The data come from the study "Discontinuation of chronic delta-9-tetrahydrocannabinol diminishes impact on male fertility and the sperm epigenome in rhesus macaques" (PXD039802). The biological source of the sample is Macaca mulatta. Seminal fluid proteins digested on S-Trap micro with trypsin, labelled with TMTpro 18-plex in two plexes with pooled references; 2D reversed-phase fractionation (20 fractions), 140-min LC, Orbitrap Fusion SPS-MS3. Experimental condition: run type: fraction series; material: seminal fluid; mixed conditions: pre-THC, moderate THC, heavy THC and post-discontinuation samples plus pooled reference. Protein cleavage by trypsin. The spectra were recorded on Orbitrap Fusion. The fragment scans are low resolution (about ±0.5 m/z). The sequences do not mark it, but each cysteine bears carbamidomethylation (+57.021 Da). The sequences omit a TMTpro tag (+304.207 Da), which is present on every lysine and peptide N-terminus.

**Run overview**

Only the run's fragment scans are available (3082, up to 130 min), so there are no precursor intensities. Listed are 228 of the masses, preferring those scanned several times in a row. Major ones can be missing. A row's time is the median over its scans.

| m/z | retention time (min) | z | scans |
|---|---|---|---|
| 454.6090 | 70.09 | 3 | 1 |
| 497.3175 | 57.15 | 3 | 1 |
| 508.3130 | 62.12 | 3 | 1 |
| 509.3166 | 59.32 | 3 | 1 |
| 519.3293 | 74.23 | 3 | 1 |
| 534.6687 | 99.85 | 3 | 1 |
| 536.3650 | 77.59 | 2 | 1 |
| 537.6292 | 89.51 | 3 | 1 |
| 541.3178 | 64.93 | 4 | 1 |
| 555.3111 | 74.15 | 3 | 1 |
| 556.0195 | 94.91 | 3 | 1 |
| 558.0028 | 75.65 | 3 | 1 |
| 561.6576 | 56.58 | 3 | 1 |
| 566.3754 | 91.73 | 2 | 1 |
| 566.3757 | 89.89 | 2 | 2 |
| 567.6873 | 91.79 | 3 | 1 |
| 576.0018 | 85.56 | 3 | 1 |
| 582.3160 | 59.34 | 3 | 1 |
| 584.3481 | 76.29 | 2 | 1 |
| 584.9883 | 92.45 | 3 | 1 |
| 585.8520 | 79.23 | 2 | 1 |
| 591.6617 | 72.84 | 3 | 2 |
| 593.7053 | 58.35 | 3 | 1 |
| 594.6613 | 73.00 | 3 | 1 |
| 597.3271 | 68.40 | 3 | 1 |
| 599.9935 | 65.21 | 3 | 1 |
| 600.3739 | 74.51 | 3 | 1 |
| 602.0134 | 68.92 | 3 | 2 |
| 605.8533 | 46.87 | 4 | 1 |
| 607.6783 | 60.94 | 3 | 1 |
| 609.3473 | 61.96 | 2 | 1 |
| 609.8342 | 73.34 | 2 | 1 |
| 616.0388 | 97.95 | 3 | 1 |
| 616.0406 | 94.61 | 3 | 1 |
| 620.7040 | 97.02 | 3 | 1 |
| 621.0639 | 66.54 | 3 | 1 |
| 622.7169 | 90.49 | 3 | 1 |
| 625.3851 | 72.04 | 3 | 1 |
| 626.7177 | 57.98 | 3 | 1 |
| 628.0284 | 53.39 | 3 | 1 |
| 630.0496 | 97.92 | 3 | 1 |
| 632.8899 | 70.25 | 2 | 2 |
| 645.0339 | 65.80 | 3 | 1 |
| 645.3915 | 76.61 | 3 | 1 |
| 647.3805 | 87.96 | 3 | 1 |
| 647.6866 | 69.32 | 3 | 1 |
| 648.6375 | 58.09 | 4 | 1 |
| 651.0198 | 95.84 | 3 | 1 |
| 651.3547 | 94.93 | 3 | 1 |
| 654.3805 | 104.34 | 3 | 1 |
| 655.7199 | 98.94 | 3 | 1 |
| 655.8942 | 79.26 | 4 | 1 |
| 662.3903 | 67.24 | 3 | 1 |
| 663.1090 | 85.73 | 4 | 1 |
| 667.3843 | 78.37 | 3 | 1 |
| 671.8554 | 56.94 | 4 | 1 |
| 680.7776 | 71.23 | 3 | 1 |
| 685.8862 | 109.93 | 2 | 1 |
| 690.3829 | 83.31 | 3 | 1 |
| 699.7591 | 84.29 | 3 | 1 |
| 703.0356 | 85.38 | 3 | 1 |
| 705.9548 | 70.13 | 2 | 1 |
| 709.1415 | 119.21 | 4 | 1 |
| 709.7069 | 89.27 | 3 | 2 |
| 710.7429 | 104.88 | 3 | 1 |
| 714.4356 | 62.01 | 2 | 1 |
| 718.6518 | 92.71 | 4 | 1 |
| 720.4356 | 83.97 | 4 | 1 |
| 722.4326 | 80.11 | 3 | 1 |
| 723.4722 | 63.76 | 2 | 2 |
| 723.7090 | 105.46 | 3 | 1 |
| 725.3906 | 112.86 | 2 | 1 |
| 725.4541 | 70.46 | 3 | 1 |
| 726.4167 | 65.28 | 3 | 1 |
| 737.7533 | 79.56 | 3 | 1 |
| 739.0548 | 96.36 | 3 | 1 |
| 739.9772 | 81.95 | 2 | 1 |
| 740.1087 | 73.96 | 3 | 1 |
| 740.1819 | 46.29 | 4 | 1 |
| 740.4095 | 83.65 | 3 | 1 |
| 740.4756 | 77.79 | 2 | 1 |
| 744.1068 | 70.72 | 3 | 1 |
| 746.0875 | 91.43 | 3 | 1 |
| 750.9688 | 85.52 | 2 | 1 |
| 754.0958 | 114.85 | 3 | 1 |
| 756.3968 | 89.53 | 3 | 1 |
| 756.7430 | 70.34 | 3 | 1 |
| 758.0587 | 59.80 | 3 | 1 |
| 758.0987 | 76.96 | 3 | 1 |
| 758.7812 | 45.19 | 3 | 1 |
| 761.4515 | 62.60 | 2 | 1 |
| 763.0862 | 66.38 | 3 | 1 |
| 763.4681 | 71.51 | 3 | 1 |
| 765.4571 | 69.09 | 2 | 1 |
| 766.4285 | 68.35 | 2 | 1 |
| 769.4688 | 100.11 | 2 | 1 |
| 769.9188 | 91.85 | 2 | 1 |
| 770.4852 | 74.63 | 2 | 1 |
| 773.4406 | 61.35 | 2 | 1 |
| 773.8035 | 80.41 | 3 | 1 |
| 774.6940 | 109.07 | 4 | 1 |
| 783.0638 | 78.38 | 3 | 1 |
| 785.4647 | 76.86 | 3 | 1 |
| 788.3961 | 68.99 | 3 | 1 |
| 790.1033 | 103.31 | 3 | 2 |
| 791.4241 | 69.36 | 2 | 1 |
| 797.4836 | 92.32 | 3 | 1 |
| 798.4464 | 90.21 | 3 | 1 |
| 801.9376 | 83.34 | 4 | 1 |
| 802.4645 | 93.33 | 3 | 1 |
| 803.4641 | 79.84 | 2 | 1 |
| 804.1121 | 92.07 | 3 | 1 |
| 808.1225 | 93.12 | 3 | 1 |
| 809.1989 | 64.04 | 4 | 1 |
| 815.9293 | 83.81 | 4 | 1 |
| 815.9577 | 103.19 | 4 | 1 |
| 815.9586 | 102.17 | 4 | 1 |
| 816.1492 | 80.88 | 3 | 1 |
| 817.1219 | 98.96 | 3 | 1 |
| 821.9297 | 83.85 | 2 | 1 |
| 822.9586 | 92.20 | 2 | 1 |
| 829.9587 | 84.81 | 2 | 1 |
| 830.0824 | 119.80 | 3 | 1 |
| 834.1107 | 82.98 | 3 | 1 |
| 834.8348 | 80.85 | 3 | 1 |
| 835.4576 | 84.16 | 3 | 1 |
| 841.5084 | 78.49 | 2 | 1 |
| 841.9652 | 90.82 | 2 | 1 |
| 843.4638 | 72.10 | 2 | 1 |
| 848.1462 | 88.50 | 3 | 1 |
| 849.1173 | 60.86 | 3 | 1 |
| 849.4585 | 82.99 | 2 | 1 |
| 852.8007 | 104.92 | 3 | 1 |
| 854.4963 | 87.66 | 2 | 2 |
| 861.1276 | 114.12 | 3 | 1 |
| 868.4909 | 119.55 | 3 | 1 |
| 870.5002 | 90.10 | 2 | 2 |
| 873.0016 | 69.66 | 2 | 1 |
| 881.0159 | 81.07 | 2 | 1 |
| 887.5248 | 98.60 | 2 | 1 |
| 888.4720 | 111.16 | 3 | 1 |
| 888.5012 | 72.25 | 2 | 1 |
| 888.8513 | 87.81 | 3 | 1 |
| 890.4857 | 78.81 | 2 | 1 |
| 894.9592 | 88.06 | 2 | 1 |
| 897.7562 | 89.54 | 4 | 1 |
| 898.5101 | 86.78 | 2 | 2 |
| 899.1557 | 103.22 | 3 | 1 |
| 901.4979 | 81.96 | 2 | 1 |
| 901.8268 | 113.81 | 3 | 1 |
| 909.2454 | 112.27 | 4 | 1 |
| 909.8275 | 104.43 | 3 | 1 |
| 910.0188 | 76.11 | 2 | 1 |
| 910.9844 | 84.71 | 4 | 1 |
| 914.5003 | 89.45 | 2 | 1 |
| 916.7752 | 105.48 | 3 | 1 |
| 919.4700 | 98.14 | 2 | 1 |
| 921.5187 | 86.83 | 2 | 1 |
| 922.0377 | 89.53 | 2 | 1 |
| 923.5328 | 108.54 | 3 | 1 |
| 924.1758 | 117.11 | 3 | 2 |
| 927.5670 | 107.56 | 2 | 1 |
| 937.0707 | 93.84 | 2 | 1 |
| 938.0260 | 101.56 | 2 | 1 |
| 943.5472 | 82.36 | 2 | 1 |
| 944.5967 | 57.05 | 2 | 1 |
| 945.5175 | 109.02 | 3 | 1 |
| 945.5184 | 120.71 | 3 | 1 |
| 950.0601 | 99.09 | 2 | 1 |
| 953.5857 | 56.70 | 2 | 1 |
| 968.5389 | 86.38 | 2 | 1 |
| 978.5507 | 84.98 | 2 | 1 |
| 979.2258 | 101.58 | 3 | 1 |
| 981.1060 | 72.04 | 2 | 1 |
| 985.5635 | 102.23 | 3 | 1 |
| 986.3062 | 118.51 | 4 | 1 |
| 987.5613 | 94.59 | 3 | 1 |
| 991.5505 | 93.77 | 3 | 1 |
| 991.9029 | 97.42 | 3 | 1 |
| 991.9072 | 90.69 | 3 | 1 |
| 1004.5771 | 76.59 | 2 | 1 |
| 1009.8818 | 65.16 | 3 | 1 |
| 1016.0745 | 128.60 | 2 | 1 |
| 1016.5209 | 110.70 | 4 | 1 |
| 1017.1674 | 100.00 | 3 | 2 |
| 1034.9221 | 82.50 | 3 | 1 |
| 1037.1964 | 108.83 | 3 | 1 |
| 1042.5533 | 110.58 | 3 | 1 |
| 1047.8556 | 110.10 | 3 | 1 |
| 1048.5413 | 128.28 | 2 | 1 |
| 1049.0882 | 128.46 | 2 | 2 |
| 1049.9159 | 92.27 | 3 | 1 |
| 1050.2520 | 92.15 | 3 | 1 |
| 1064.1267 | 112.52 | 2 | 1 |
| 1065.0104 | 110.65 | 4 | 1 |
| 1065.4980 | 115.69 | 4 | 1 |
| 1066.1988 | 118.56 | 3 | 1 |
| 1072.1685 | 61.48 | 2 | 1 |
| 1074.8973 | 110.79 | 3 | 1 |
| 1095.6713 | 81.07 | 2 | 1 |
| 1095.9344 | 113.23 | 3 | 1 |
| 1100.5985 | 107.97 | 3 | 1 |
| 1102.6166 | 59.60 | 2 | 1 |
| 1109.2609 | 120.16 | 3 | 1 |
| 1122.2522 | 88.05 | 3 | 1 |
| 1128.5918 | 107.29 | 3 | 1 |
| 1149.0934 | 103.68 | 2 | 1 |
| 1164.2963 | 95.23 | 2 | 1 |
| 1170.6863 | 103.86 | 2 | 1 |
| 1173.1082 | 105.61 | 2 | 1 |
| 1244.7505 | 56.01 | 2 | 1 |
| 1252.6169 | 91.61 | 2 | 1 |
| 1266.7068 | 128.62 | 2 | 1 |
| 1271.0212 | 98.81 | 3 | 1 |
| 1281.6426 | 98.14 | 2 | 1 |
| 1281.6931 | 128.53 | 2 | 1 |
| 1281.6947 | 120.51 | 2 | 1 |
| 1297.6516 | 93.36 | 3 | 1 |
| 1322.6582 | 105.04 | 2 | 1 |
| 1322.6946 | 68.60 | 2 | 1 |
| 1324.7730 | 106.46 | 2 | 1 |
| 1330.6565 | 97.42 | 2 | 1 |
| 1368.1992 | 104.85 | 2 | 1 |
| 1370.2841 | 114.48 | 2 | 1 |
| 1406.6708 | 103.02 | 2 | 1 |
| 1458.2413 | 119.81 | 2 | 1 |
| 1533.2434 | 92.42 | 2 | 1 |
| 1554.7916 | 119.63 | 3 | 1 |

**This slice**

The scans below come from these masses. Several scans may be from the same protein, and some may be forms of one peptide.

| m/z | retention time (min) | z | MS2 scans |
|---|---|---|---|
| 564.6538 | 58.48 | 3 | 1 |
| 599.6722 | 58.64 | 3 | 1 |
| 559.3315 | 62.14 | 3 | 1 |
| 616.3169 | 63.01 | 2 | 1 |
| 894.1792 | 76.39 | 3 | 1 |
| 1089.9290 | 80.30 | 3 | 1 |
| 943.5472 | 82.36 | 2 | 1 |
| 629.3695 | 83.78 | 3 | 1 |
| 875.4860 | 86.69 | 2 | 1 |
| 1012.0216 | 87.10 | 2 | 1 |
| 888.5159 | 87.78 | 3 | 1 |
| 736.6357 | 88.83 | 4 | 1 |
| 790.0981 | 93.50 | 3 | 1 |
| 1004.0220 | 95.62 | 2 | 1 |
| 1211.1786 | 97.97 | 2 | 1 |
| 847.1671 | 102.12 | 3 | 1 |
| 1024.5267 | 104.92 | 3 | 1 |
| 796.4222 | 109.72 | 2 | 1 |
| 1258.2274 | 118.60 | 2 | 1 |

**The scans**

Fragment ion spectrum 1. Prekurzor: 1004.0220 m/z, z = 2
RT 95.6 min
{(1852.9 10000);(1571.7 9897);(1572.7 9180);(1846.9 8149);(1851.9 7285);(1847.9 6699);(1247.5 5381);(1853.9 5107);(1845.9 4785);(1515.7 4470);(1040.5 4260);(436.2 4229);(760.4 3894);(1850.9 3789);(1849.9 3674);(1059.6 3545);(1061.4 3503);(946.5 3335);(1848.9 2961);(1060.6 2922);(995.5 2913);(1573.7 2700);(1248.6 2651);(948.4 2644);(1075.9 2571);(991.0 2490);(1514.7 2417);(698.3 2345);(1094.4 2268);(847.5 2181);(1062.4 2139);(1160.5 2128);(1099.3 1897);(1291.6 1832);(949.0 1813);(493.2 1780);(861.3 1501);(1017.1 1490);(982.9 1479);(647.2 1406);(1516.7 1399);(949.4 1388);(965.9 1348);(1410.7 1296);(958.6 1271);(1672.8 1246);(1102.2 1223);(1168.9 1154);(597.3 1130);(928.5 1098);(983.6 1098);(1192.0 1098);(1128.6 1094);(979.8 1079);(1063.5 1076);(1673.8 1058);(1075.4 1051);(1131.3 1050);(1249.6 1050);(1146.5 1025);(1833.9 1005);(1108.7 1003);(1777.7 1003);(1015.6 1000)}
Matched peaks: b1 (436.2), b2 (493.2), y4 (597.3), b4 (647.2), y5 (698.3), b5 (760.4), b6 (847.5), y6 (861.3), b7-H2O (928.5), b7 (946.5), y7 (948.4), b8 (1059.6), b8 13C (1060.6), y8 (1061.4), y8 13C (1062.4), b9-H2O (1128.6), b9 (1146.5), y9 (1160.5), y10 (1247.5), y10 13C (1248.6), b10-H2O (1291.6), b11 (1410.7), y13 (1514.7), y14 (1571.7), y14 13C (1572.7), b13 (1672.8), b13 13C (1673.8)
Top hit: MGPGLSVLSYTYVCR (0.99)
From: CD177 molecule (CD177, F7H098)

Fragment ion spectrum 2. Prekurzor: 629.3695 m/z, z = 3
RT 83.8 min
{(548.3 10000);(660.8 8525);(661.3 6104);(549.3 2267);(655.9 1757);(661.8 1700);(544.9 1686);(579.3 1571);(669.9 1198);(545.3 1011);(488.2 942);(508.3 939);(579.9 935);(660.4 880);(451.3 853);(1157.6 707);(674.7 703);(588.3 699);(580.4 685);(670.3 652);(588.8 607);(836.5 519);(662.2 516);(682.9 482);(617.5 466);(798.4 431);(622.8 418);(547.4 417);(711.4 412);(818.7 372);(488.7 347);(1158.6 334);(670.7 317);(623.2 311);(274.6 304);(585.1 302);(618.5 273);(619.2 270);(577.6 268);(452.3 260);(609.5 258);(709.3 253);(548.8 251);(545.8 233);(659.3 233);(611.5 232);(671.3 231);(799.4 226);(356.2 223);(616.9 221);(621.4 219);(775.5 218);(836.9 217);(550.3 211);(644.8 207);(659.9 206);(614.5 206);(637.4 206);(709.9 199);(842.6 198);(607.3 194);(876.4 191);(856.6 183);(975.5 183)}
Matched peaks: y1 (451.3), y1 13C (452.3), b6++ (488.2), b7++ (544.9), y2 (548.3), b8-H2O++ (579.3), b8++ (588.3), b9-H2O++ (660.8), b9++ (669.9), y3 (711.4), y4 (798.4), y4 13C (799.4), b5 (876.4), b6 (975.5)
Top hit: TNLENVLSYPK (0.99)
From: Plasma protease C1 inhibitor (SERPING1, F7F4G6)

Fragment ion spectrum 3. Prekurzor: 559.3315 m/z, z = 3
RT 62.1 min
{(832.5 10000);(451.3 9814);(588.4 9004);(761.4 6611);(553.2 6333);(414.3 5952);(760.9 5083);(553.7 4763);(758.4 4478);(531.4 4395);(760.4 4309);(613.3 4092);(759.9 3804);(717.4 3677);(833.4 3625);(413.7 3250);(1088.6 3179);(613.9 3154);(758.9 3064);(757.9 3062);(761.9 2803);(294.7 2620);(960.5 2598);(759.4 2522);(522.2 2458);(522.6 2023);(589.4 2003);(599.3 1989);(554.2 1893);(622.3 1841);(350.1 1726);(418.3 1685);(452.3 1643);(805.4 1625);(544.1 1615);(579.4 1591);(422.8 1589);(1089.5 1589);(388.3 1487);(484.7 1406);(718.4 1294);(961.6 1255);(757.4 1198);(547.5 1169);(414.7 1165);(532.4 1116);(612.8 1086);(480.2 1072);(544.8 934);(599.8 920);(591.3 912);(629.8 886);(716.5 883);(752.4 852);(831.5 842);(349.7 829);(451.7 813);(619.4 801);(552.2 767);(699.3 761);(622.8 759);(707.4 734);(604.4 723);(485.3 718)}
Matched peaks: y2++ (294.7), b1 (418.3), y4++ (422.8), y1 (451.3), y5++ (480.2), b2 (531.4), b2 13C (532.4), b6++ (544.8), precursor-H2O+++ (553.2), y2 (588.4), y2 13C (589.4), b7-H2O++ (604.4), b7++ (613.3), y7++ (629.8), y3 (716.5), b3 (717.4), b3 13C (718.4), b4 (832.5), b4 13C (833.4), b5 (960.5), b5 13C (961.6), b6 (1088.6), b6 13C (1089.5)
Top hit: LLWDQQHK (0.99)
From: Plasma protease C1 inhibitor (SERPING1, F7F4G6)

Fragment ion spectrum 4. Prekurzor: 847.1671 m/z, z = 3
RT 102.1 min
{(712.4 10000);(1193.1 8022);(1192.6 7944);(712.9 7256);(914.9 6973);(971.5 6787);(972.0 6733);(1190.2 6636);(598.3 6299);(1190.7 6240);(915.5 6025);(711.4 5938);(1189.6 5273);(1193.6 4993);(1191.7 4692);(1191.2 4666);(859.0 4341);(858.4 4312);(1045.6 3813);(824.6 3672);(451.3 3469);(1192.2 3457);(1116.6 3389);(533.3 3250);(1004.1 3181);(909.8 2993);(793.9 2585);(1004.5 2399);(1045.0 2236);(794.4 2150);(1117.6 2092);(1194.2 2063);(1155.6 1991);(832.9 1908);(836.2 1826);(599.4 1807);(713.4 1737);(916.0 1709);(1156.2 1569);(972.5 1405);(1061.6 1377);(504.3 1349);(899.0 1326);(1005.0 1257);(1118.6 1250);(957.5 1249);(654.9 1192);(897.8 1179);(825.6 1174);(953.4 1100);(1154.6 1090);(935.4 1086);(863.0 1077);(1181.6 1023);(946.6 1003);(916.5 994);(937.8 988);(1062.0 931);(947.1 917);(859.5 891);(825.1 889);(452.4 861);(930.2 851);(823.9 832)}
Matched peaks: y1 (451.3), y1 13C (452.4), b2 (533.3), y2 (598.3), y2 13C (599.4), b6++ (654.9), y3 (711.4), b7++ (712.4), b8++ (793.9), y4 (824.6), b9++ or b5-H2O (858.4), b10++ (914.9), y5 (953.4), b11++ (971.5), y11++ (1004.1), b12++ (1045.6), y12++ (1061.6), y6 (1116.6), y6 13C (1117.6)
Top hit: LDLTEKDYEILFK (0.99)
From: folate gamma-glutamyl hydrolase (GGH, F7E4X1)

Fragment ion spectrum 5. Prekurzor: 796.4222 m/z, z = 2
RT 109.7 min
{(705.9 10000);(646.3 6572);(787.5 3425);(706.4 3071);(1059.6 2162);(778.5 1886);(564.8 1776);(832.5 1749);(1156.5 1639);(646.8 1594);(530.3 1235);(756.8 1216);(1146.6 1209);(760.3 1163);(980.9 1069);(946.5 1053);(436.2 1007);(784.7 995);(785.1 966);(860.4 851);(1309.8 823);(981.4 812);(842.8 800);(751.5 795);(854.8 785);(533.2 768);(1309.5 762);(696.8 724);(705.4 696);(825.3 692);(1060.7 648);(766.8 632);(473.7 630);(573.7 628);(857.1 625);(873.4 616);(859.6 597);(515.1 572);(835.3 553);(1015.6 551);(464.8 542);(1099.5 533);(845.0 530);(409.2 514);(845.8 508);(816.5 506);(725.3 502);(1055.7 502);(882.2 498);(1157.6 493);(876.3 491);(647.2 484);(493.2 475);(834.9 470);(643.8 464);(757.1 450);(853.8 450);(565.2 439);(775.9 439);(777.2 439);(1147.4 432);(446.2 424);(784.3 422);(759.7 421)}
Against scan 1, the neutral mass is about 415.20 Da lighter. Shared peaks include scan 1's b1, b2, b5, b7, b8 and b9. Shifted by that mass: scan 1's y6 to 446.2 (y3 here), y7 to 533.2 (y4 here), y8 to 646.3 (y5 here), y10 to 832.5 (y7 here), y13 to 1099.5 (y10 here).
Matched peaks: b1 (436.2), y3 (446.2), b2 (493.2), y4-H2O (515.1), y4 (533.2), y5 (646.3), b5 (760.3), precursor-H2O++ (787.5), y7 (832.5), b7 (946.5), b8 (1059.6), b8 13C (1060.7), y10 (1099.5), b9 (1146.6), b9 13C (1147.4), y11 (1156.5), y11 13C (1157.6), b10 (1309.8)
Top hit: MGPGLSVLSYTY (0.99)
From: CD177 molecule (CD177, F7H098)

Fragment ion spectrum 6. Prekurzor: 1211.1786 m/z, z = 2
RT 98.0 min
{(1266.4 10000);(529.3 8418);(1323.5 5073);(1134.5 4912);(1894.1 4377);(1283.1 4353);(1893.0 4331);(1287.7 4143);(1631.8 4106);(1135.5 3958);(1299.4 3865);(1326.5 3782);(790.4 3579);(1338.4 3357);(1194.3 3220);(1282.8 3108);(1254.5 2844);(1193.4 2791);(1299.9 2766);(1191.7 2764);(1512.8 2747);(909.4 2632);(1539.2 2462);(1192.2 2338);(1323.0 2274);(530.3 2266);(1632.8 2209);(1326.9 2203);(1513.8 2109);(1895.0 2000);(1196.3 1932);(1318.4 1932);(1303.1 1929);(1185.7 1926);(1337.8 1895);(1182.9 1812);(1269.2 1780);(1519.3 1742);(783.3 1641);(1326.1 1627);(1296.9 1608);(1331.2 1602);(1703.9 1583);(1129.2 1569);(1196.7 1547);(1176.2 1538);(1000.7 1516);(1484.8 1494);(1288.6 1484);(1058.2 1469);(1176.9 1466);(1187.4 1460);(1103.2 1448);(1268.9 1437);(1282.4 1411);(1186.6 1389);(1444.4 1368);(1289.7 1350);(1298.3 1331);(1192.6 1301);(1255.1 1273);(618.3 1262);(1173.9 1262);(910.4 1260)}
Matched peaks: y5 (529.3), y5 13C (530.3), b3 or y12++ (618.3), b5 (790.4), y9 (909.4), y9 13C (910.4), b7 (1000.7), y11 (1134.5), y11 13C (1135.5), b9 (1287.7), b9 13C (1288.6), a11 (1484.8), b11 (1512.8), b11 13C (1513.8), y15 (1631.8), y15 13C (1632.8), b15 (1893.0), b15 13C (1894.1)
Top hit: LVTTAPLWTPQPPADPGSLR (0.90)
From: CD177 molecule (CD177, F7H098)

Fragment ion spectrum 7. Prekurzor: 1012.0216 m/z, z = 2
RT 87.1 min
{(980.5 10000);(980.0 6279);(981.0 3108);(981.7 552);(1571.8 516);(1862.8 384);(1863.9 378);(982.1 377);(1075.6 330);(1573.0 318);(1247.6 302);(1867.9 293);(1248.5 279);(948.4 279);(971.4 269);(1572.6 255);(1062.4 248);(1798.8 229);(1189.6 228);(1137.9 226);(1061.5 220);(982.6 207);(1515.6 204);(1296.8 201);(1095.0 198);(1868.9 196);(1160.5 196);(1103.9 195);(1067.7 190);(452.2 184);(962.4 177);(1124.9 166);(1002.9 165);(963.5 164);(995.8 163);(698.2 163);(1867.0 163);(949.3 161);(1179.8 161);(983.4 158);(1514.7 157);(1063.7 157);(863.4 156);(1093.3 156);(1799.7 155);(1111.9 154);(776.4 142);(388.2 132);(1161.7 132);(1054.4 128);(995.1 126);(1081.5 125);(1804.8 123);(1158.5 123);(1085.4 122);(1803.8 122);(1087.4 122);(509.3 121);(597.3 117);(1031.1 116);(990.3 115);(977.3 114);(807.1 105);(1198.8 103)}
Relative to scan 1, this peptide measures about 16.00 Da heavier. Shared peaks include scan 1's y7, y8 and y10. Moved by the same mass: that scan's b8 to 1075.6.
Matched peaks: y7 (948.4), y7 13C (949.3), y8 (1061.5), b8 (1075.6), y10 (1247.6), y10 13C (1248.5)
Top hit: M(+15.99)GPGLSVLSYTYVCR (0.90)
From: CD177 molecule (CD177, F7H098)

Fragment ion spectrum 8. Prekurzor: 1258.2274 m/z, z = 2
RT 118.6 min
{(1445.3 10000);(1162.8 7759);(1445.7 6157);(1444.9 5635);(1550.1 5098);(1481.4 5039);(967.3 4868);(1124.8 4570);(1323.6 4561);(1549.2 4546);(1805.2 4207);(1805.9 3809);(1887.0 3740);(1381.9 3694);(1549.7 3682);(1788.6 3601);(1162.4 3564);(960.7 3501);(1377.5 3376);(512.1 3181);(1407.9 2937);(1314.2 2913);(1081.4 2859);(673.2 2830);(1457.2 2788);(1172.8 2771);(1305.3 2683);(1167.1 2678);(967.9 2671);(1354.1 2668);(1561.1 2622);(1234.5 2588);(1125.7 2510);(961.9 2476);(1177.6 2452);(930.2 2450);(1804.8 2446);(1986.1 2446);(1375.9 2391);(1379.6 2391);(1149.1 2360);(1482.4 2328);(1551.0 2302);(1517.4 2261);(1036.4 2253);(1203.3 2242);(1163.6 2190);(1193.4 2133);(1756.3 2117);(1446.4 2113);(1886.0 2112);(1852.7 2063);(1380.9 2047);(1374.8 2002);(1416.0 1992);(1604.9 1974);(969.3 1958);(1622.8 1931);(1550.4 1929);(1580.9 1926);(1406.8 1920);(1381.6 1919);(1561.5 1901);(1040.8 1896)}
Matched peaks: y20-H2O++ (1040.8), y18 (1886.0)
Top hit: LLVGPTTLAQEGFLVDTPLAR (0.60)
From: Gamma-glutamyltransferase 6 (GGT6, F6U6A4), if the peptide is right

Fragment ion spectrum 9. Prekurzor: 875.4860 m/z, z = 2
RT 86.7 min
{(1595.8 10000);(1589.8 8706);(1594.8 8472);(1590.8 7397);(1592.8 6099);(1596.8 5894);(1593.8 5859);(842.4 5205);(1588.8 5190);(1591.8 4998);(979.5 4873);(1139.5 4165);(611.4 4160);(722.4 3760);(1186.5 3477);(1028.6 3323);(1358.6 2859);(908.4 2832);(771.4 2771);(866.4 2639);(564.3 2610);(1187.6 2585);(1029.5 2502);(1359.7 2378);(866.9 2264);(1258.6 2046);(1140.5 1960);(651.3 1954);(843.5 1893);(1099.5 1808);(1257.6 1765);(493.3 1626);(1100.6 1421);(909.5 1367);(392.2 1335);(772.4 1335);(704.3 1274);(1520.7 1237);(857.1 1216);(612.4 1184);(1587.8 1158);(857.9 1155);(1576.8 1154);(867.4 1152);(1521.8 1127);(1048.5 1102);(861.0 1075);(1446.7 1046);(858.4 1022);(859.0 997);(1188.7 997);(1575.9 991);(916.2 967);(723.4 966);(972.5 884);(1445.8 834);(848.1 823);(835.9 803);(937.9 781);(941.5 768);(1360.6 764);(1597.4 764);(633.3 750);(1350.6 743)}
Matched peaks: b1 (392.2), b2 (493.3), b3 (564.3), y5 (611.4), y5 13C (612.4), b4-H2O (633.3), b4 (651.3), b5-H2O (704.3), b5 (722.4), b5 13C (723.4), y6 (771.4), y6 13C (772.4), y7 (842.4), y7 13C (843.5), precursor-H2O++ (866.4), b6 (908.4), b6 13C (909.5), b7 (979.5), y8 (1028.6), y8 13C (1029.5), y9 (1099.5), y9 13C (1100.6), b8 (1139.5), b8 13C (1140.5), y10 (1186.5), y10 13C (1187.6), y11 (1257.6), y12 (1358.6), y12 13C (1359.7), b12 (1575.9), b12 13C (1576.8)
Top hit: STASAWACPLILR (0.99)
From: Gamma-glutamyltransferase 6 (GGT6, F6U6A4)

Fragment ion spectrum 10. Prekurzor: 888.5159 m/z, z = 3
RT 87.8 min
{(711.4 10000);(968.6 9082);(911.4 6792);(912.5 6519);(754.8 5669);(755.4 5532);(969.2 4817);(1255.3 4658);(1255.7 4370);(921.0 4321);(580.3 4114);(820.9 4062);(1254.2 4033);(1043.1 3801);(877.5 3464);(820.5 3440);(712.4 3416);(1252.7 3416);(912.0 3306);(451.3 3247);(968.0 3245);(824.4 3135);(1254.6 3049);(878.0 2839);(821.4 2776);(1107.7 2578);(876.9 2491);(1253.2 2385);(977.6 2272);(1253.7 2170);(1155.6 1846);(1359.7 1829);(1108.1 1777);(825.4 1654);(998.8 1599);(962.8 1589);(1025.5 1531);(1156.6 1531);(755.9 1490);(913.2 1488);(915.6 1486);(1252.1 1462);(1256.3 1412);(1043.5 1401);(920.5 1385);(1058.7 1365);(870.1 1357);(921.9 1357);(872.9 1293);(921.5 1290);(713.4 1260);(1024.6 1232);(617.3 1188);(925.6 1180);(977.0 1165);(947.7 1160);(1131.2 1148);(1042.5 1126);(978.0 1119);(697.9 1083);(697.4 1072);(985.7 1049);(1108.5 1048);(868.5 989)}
Matched peaks: y1 (451.3), y2 (580.3), b7++ (697.9), y3 (711.4), y3 13C (712.4), b8++ (754.8), b9++ (820.9), y4 (824.4), y4 13C (825.4), b10++ (877.5), y5 (911.4), b11++ (921.0), b12++ (977.6), y6 (1024.6), b13++ (1043.1), y7 (1155.6), y7 13C (1156.6)
Top hit: IKVTTNQDMLSIMEK (0.99)
From: Plasma protease C1 inhibitor (SERPING1, F7F4G6)

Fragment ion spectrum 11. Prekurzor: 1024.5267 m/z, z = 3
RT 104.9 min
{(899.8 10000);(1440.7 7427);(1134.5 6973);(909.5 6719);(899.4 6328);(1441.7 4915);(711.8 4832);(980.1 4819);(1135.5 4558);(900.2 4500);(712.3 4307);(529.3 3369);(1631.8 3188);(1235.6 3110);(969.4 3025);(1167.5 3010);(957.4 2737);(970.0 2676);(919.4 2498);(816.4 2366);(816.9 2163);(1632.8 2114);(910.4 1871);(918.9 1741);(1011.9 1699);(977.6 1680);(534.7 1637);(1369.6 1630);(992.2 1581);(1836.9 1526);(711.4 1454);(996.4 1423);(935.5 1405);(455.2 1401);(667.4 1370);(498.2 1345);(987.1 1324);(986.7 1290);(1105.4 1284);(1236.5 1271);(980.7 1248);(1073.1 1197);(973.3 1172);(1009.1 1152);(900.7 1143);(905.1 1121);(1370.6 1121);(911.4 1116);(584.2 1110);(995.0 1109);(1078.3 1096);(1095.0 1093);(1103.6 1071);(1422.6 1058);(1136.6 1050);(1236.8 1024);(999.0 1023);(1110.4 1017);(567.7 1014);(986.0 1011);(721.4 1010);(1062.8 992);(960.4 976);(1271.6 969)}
Against scan 6, this peptide measures about 650.22 Da heavier. Recurring here: scan 6's y5, y9, y11 and y15. Moved by the same mass: that scan's b5 to 1440.7 (b10 here).
Matched peaks: y9++ (455.2), y5 (529.3), b6++ (534.7), y11++ (567.7), b7++ (584.2), y13++ (711.8), y15++ (816.4), y9 (909.5), y9 13C (910.4), b13++ (919.4), b14-H2O++ (960.4), b14++ (969.4), b15-H2O++ (1009.1), b16-H2O++ (1073.1), y11 (1134.5), y11 13C (1135.5), b7 (1167.5), y12 (1235.6), y12 13C (1236.5), b9 (1369.6), b9 13C (1370.6), b10-H2O (1422.6), b10 (1440.7), b10 13C (1441.7), y15 (1631.8), y15 13C (1632.8), b13 (1836.9)
Top hit: DFCNNLVTTAPLWTPQPPADPGSLR (0.90)
From: CD177 molecule (CD177, F7H098)

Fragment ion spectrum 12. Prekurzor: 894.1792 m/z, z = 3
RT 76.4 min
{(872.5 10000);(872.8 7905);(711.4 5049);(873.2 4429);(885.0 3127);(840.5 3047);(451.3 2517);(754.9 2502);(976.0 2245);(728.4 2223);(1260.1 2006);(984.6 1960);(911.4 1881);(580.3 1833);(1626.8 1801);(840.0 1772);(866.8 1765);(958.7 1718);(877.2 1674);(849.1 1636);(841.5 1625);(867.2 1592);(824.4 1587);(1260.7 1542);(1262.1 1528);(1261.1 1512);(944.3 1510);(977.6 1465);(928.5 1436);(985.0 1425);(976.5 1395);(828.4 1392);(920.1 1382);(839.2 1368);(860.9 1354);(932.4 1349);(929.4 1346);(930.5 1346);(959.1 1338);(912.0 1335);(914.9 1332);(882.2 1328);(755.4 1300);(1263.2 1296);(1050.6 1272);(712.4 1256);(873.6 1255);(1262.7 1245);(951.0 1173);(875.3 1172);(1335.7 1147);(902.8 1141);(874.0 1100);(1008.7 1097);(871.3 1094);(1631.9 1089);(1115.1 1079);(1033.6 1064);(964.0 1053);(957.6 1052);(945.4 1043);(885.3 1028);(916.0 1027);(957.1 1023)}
Matched peaks: y1 (451.3), y2 (580.3), y3 (711.4), y3 13C (712.4), b8++ or y14+++ (754.9), y4 (824.4), b9++ (828.4), b10++ (885.0), y5 (911.4), b11++ (928.5), b12-H2O++ (976.0), b12++ (985.0), b13++ or b4 (1050.6), b14++ (1115.1)
Top hit: IKVTTNQDM(+15.99)LSIMEK as its M+1 isotope (0.99)
From: Plasma protease C1 inhibitor (SERPING1, F7F4G6)

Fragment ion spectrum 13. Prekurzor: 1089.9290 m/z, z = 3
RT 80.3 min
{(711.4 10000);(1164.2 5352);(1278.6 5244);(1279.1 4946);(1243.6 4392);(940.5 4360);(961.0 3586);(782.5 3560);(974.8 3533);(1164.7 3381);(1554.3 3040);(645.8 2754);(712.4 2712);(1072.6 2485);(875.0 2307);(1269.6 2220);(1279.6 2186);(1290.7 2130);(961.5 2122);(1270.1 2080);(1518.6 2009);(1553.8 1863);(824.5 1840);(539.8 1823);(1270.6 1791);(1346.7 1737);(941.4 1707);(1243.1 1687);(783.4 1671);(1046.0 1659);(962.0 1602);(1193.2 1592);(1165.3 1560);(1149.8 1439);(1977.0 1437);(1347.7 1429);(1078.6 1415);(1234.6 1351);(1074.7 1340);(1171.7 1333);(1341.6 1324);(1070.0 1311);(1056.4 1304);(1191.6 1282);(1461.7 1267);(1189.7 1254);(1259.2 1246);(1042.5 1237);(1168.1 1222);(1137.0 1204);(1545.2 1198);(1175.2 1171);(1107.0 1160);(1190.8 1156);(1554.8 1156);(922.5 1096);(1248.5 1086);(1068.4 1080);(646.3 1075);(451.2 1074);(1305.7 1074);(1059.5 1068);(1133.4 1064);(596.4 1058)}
Matched peaks: -
Top hit: no peptide assigned

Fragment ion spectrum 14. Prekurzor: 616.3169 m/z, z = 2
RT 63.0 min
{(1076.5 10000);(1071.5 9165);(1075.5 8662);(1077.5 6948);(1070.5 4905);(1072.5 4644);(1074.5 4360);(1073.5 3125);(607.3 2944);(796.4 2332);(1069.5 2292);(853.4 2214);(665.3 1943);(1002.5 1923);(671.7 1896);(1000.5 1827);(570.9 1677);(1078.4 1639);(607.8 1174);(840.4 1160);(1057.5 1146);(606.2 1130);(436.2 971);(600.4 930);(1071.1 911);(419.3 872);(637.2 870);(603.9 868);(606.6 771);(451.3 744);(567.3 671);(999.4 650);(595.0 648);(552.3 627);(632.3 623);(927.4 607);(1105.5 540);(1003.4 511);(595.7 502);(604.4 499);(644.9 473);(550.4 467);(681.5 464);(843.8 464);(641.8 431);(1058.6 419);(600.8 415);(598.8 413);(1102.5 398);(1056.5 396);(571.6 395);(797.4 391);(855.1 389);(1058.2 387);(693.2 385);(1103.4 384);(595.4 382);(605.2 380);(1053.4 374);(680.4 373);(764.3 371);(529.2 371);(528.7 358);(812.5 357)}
Matched peaks: y4 (436.2), b2 (552.3), y5 (567.3), precursor-H2O++ (607.3), b3 (665.3), y6 (680.4), b4 (796.4), b4 13C (797.4), y7 (840.4), b5 (853.4), b6 (1000.5), b7 (1057.5)
Top hit: SCLMGFGR (0.90)
From: Defensin beta 129 (DEFB129, A0A5F7ZCK1)

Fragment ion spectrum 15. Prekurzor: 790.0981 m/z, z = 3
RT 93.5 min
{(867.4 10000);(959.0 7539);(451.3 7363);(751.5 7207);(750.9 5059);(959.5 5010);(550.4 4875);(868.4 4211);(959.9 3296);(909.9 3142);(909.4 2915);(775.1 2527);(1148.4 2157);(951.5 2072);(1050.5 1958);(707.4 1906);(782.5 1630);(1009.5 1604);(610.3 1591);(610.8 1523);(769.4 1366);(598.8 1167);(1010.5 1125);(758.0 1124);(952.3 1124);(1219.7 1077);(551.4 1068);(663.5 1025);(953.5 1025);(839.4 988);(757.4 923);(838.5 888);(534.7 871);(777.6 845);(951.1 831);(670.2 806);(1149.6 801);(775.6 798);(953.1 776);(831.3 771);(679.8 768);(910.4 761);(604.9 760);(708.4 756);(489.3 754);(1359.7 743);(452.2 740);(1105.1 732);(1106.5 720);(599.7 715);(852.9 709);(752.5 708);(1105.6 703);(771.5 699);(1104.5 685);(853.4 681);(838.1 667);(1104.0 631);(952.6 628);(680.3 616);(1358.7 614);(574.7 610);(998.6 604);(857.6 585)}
Matched peaks: -
Top hit: no reliable match

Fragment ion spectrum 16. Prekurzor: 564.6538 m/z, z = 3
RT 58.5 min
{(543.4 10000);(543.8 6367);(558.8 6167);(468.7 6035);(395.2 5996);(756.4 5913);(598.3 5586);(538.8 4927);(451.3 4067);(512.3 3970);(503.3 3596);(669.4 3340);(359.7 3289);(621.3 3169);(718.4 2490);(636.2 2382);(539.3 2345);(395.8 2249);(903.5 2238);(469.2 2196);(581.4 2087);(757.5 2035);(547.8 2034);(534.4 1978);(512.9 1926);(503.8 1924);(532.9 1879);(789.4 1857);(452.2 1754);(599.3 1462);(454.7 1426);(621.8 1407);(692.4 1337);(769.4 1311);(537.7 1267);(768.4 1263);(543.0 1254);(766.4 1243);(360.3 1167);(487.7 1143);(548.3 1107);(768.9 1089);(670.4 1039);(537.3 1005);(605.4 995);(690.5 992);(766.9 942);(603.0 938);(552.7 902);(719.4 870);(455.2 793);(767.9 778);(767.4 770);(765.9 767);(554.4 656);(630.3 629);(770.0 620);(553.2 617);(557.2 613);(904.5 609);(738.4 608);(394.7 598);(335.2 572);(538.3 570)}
Matched peaks: y3++ (335.2), b3++ (359.7), b4++ (395.2), y1 (451.3), b5++ (468.7), y6++ (487.7), b6-H2O++ (503.3), b6++ (512.3), b7-H2O++ (538.8), precursor-H2O+++ (558.8), b2 (581.4), y2 (598.3), y2 13C (599.3), b8++ (621.3), y3 (669.4), y3 13C (670.4), a3 (690.5), b3 (718.4), b3 13C (719.4), y4-H2O (738.4), y4 (756.4), y4 13C (757.5), b4 (789.4), y5 (903.5), y5 13C (904.5)
Top hit: LYHAFSAM(+15.99)K (0.99)
From: Plasma protease C1 inhibitor (SERPING1, F7F4G6)

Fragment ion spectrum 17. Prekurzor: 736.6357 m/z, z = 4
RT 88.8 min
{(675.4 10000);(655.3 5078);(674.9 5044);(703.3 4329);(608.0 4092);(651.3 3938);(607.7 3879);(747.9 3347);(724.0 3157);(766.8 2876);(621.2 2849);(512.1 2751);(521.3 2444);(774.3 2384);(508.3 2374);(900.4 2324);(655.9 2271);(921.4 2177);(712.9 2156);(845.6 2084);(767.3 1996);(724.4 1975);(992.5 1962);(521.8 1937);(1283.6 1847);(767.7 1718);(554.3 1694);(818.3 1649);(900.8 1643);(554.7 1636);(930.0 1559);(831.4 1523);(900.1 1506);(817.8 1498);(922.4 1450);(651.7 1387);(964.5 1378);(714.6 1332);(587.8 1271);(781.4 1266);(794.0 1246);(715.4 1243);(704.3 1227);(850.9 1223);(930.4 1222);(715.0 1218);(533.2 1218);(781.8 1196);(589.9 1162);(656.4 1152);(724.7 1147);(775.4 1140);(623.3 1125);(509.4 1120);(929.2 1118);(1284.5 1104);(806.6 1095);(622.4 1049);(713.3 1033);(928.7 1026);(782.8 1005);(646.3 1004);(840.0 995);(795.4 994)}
Matched peaks: y5 (533.2), b10+++ (608.0), y6 (646.3), b11+++ (651.3), b6++ (655.3), b12+++ (675.4), y7 (703.3), y7 13C (704.3), b7++ (712.9), b13+++ (724.0), b14+++ (747.9), y8 (774.3), y8 13C (775.4), b8++ (781.4), y15++ (818.3), y9 (921.4), y9 13C (922.4), y10 (992.5)
Top hit: KICALDDHVCMAFAGLTADAR (0.99)
From: Proteasome subunit alpha type (PSMA8, A0A1D5Q503)

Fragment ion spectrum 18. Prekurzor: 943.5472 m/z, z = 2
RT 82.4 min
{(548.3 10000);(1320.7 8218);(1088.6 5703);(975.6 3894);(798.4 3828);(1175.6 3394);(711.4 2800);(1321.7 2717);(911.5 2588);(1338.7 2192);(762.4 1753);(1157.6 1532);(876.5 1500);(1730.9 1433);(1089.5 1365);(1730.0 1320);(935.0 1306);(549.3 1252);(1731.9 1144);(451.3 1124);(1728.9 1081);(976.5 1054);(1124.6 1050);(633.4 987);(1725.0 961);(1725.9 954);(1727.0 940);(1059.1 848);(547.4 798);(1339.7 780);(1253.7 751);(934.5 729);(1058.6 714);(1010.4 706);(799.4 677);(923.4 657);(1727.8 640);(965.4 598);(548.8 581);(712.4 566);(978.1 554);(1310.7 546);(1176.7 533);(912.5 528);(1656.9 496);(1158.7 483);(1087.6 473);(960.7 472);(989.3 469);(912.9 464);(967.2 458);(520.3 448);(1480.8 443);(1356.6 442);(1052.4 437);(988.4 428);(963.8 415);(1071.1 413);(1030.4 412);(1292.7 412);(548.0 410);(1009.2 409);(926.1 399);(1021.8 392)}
The same neutral mass as scan 2, at another charge. Recurring here: scan 2's b5, b6, y1, y2, y3 and y4.
Matched peaks: y1 (451.3), b2 (520.3), y2 (548.3), b3 (633.4), y3 (711.4), y3 13C (712.4), b4 (762.4), y4 (798.4), y4 13C (799.4), b5 (876.5), y5 (911.5), y5 13C (912.5), precursor-H2O++ (934.5), b6 (975.6), b6 13C (976.5), y6 (1010.4), b7 (1088.6), b7 13C (1089.5), y7 (1124.6), b8-H2O (1157.6), b8 (1175.6), b8 13C (1176.7), y8 (1253.7), a9 (1310.7), b9-H2O (1320.7), b9 (1338.7), b9 13C (1339.7), y10 (1480.8)
Top hit: TNLENVLSYPK (0.99)
From: Plasma protease C1 inhibitor (SERPING1, F7F4G6)

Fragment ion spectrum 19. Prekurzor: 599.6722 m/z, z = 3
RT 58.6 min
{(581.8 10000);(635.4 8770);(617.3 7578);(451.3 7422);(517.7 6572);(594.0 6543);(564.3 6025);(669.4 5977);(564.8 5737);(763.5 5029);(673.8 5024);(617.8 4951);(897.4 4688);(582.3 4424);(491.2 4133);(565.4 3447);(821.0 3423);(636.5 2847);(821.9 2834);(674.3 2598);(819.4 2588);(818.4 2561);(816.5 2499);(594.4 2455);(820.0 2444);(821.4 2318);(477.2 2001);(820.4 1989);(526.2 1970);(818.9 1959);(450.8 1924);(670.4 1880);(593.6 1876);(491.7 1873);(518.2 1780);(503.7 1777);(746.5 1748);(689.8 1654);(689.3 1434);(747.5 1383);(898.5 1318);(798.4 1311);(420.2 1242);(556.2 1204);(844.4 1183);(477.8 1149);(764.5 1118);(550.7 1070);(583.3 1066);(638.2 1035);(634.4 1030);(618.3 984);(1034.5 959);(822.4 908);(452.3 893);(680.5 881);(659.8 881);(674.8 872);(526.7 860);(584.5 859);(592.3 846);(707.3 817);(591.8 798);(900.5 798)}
Matched peaks: b1 (420.2), y5++ (450.8), y1 (451.3), y1 13C (452.3), b6++ (517.7), y2 (564.3), b7++ (581.8), precursor-H2O+++ (594.0), b8++ (617.3), y3 (635.4), y3 13C (636.5), b9++ (673.8), y9++ (689.3), y4-NH3 (746.5), y4 (763.5), y4 13C (764.5), b4 (798.4), b5 (897.4), b5 13C (898.5), y5 (900.5), b6 (1034.5)
Top hit: DFACVHQALK (0.99)
From: Plasma protease C1 inhibitor (SERPING1, F7F4G6)

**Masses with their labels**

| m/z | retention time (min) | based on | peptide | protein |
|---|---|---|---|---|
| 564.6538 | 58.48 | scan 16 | LYHAFSAM(+15.99)K | SERPING1 |
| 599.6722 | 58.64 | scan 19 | DFACVHQALK | SERPING1 |
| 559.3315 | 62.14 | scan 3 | LLWDQQHK | SERPING1 |
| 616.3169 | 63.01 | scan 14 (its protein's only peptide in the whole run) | SCLMGFGR | DEFB129 (rests on one peptide) |
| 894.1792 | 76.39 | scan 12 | IKVTTNQDM(+15.99)LSIMEK as its M+1 isotope | SERPING1 |
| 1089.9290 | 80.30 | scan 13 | unlabelled | - |
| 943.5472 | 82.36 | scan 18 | TNLENVLSYPK | SERPING1 |
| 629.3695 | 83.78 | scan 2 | TNLENVLSYPK | SERPING1 |
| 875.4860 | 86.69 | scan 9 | STASAWACPLILR | GGT6 |
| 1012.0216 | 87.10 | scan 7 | M(+15.99)GPGLSVLSYTYVCR | CD177 |
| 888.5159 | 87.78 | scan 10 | IKVTTNQDMLSIMEK | SERPING1 |
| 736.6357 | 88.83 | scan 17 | KICALDDHVCMAFAGLTADAR | PSMA8 |
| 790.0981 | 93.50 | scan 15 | unlabelled | - |
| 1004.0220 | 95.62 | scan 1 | MGPGLSVLSYTYVCR | CD177 |
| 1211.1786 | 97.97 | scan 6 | LVTTAPLWTPQPPADPGSLR | CD177 |
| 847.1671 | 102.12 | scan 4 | LDLTEKDYEILFK | GGH |
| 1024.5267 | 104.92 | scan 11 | DFCNNLVTTAPLWTPQPPADPGSLR | CD177 |
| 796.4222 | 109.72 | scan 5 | MGPGLSVLSYTY | CD177 |
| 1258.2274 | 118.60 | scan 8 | LLVGPTTLAQEGFLVDTPLAR (uncertain) | GGT6, if the peptide is right |

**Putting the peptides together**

- Scans 1, 5, 6, 7 and 11: 4 peptides of CD177 molecule (CD177, F7H098). These scans cover residues 115-129 and 132-156 of its 424 residues.
- Scans 2, 3, 10, 12, 16, 18 and 19: 5 peptides of Plasma protease C1 inhibitor (SERPING1, F7F4G6). These scans cover residues 280-288, 318-338, 528-542 and 607-614 of its 627 residues.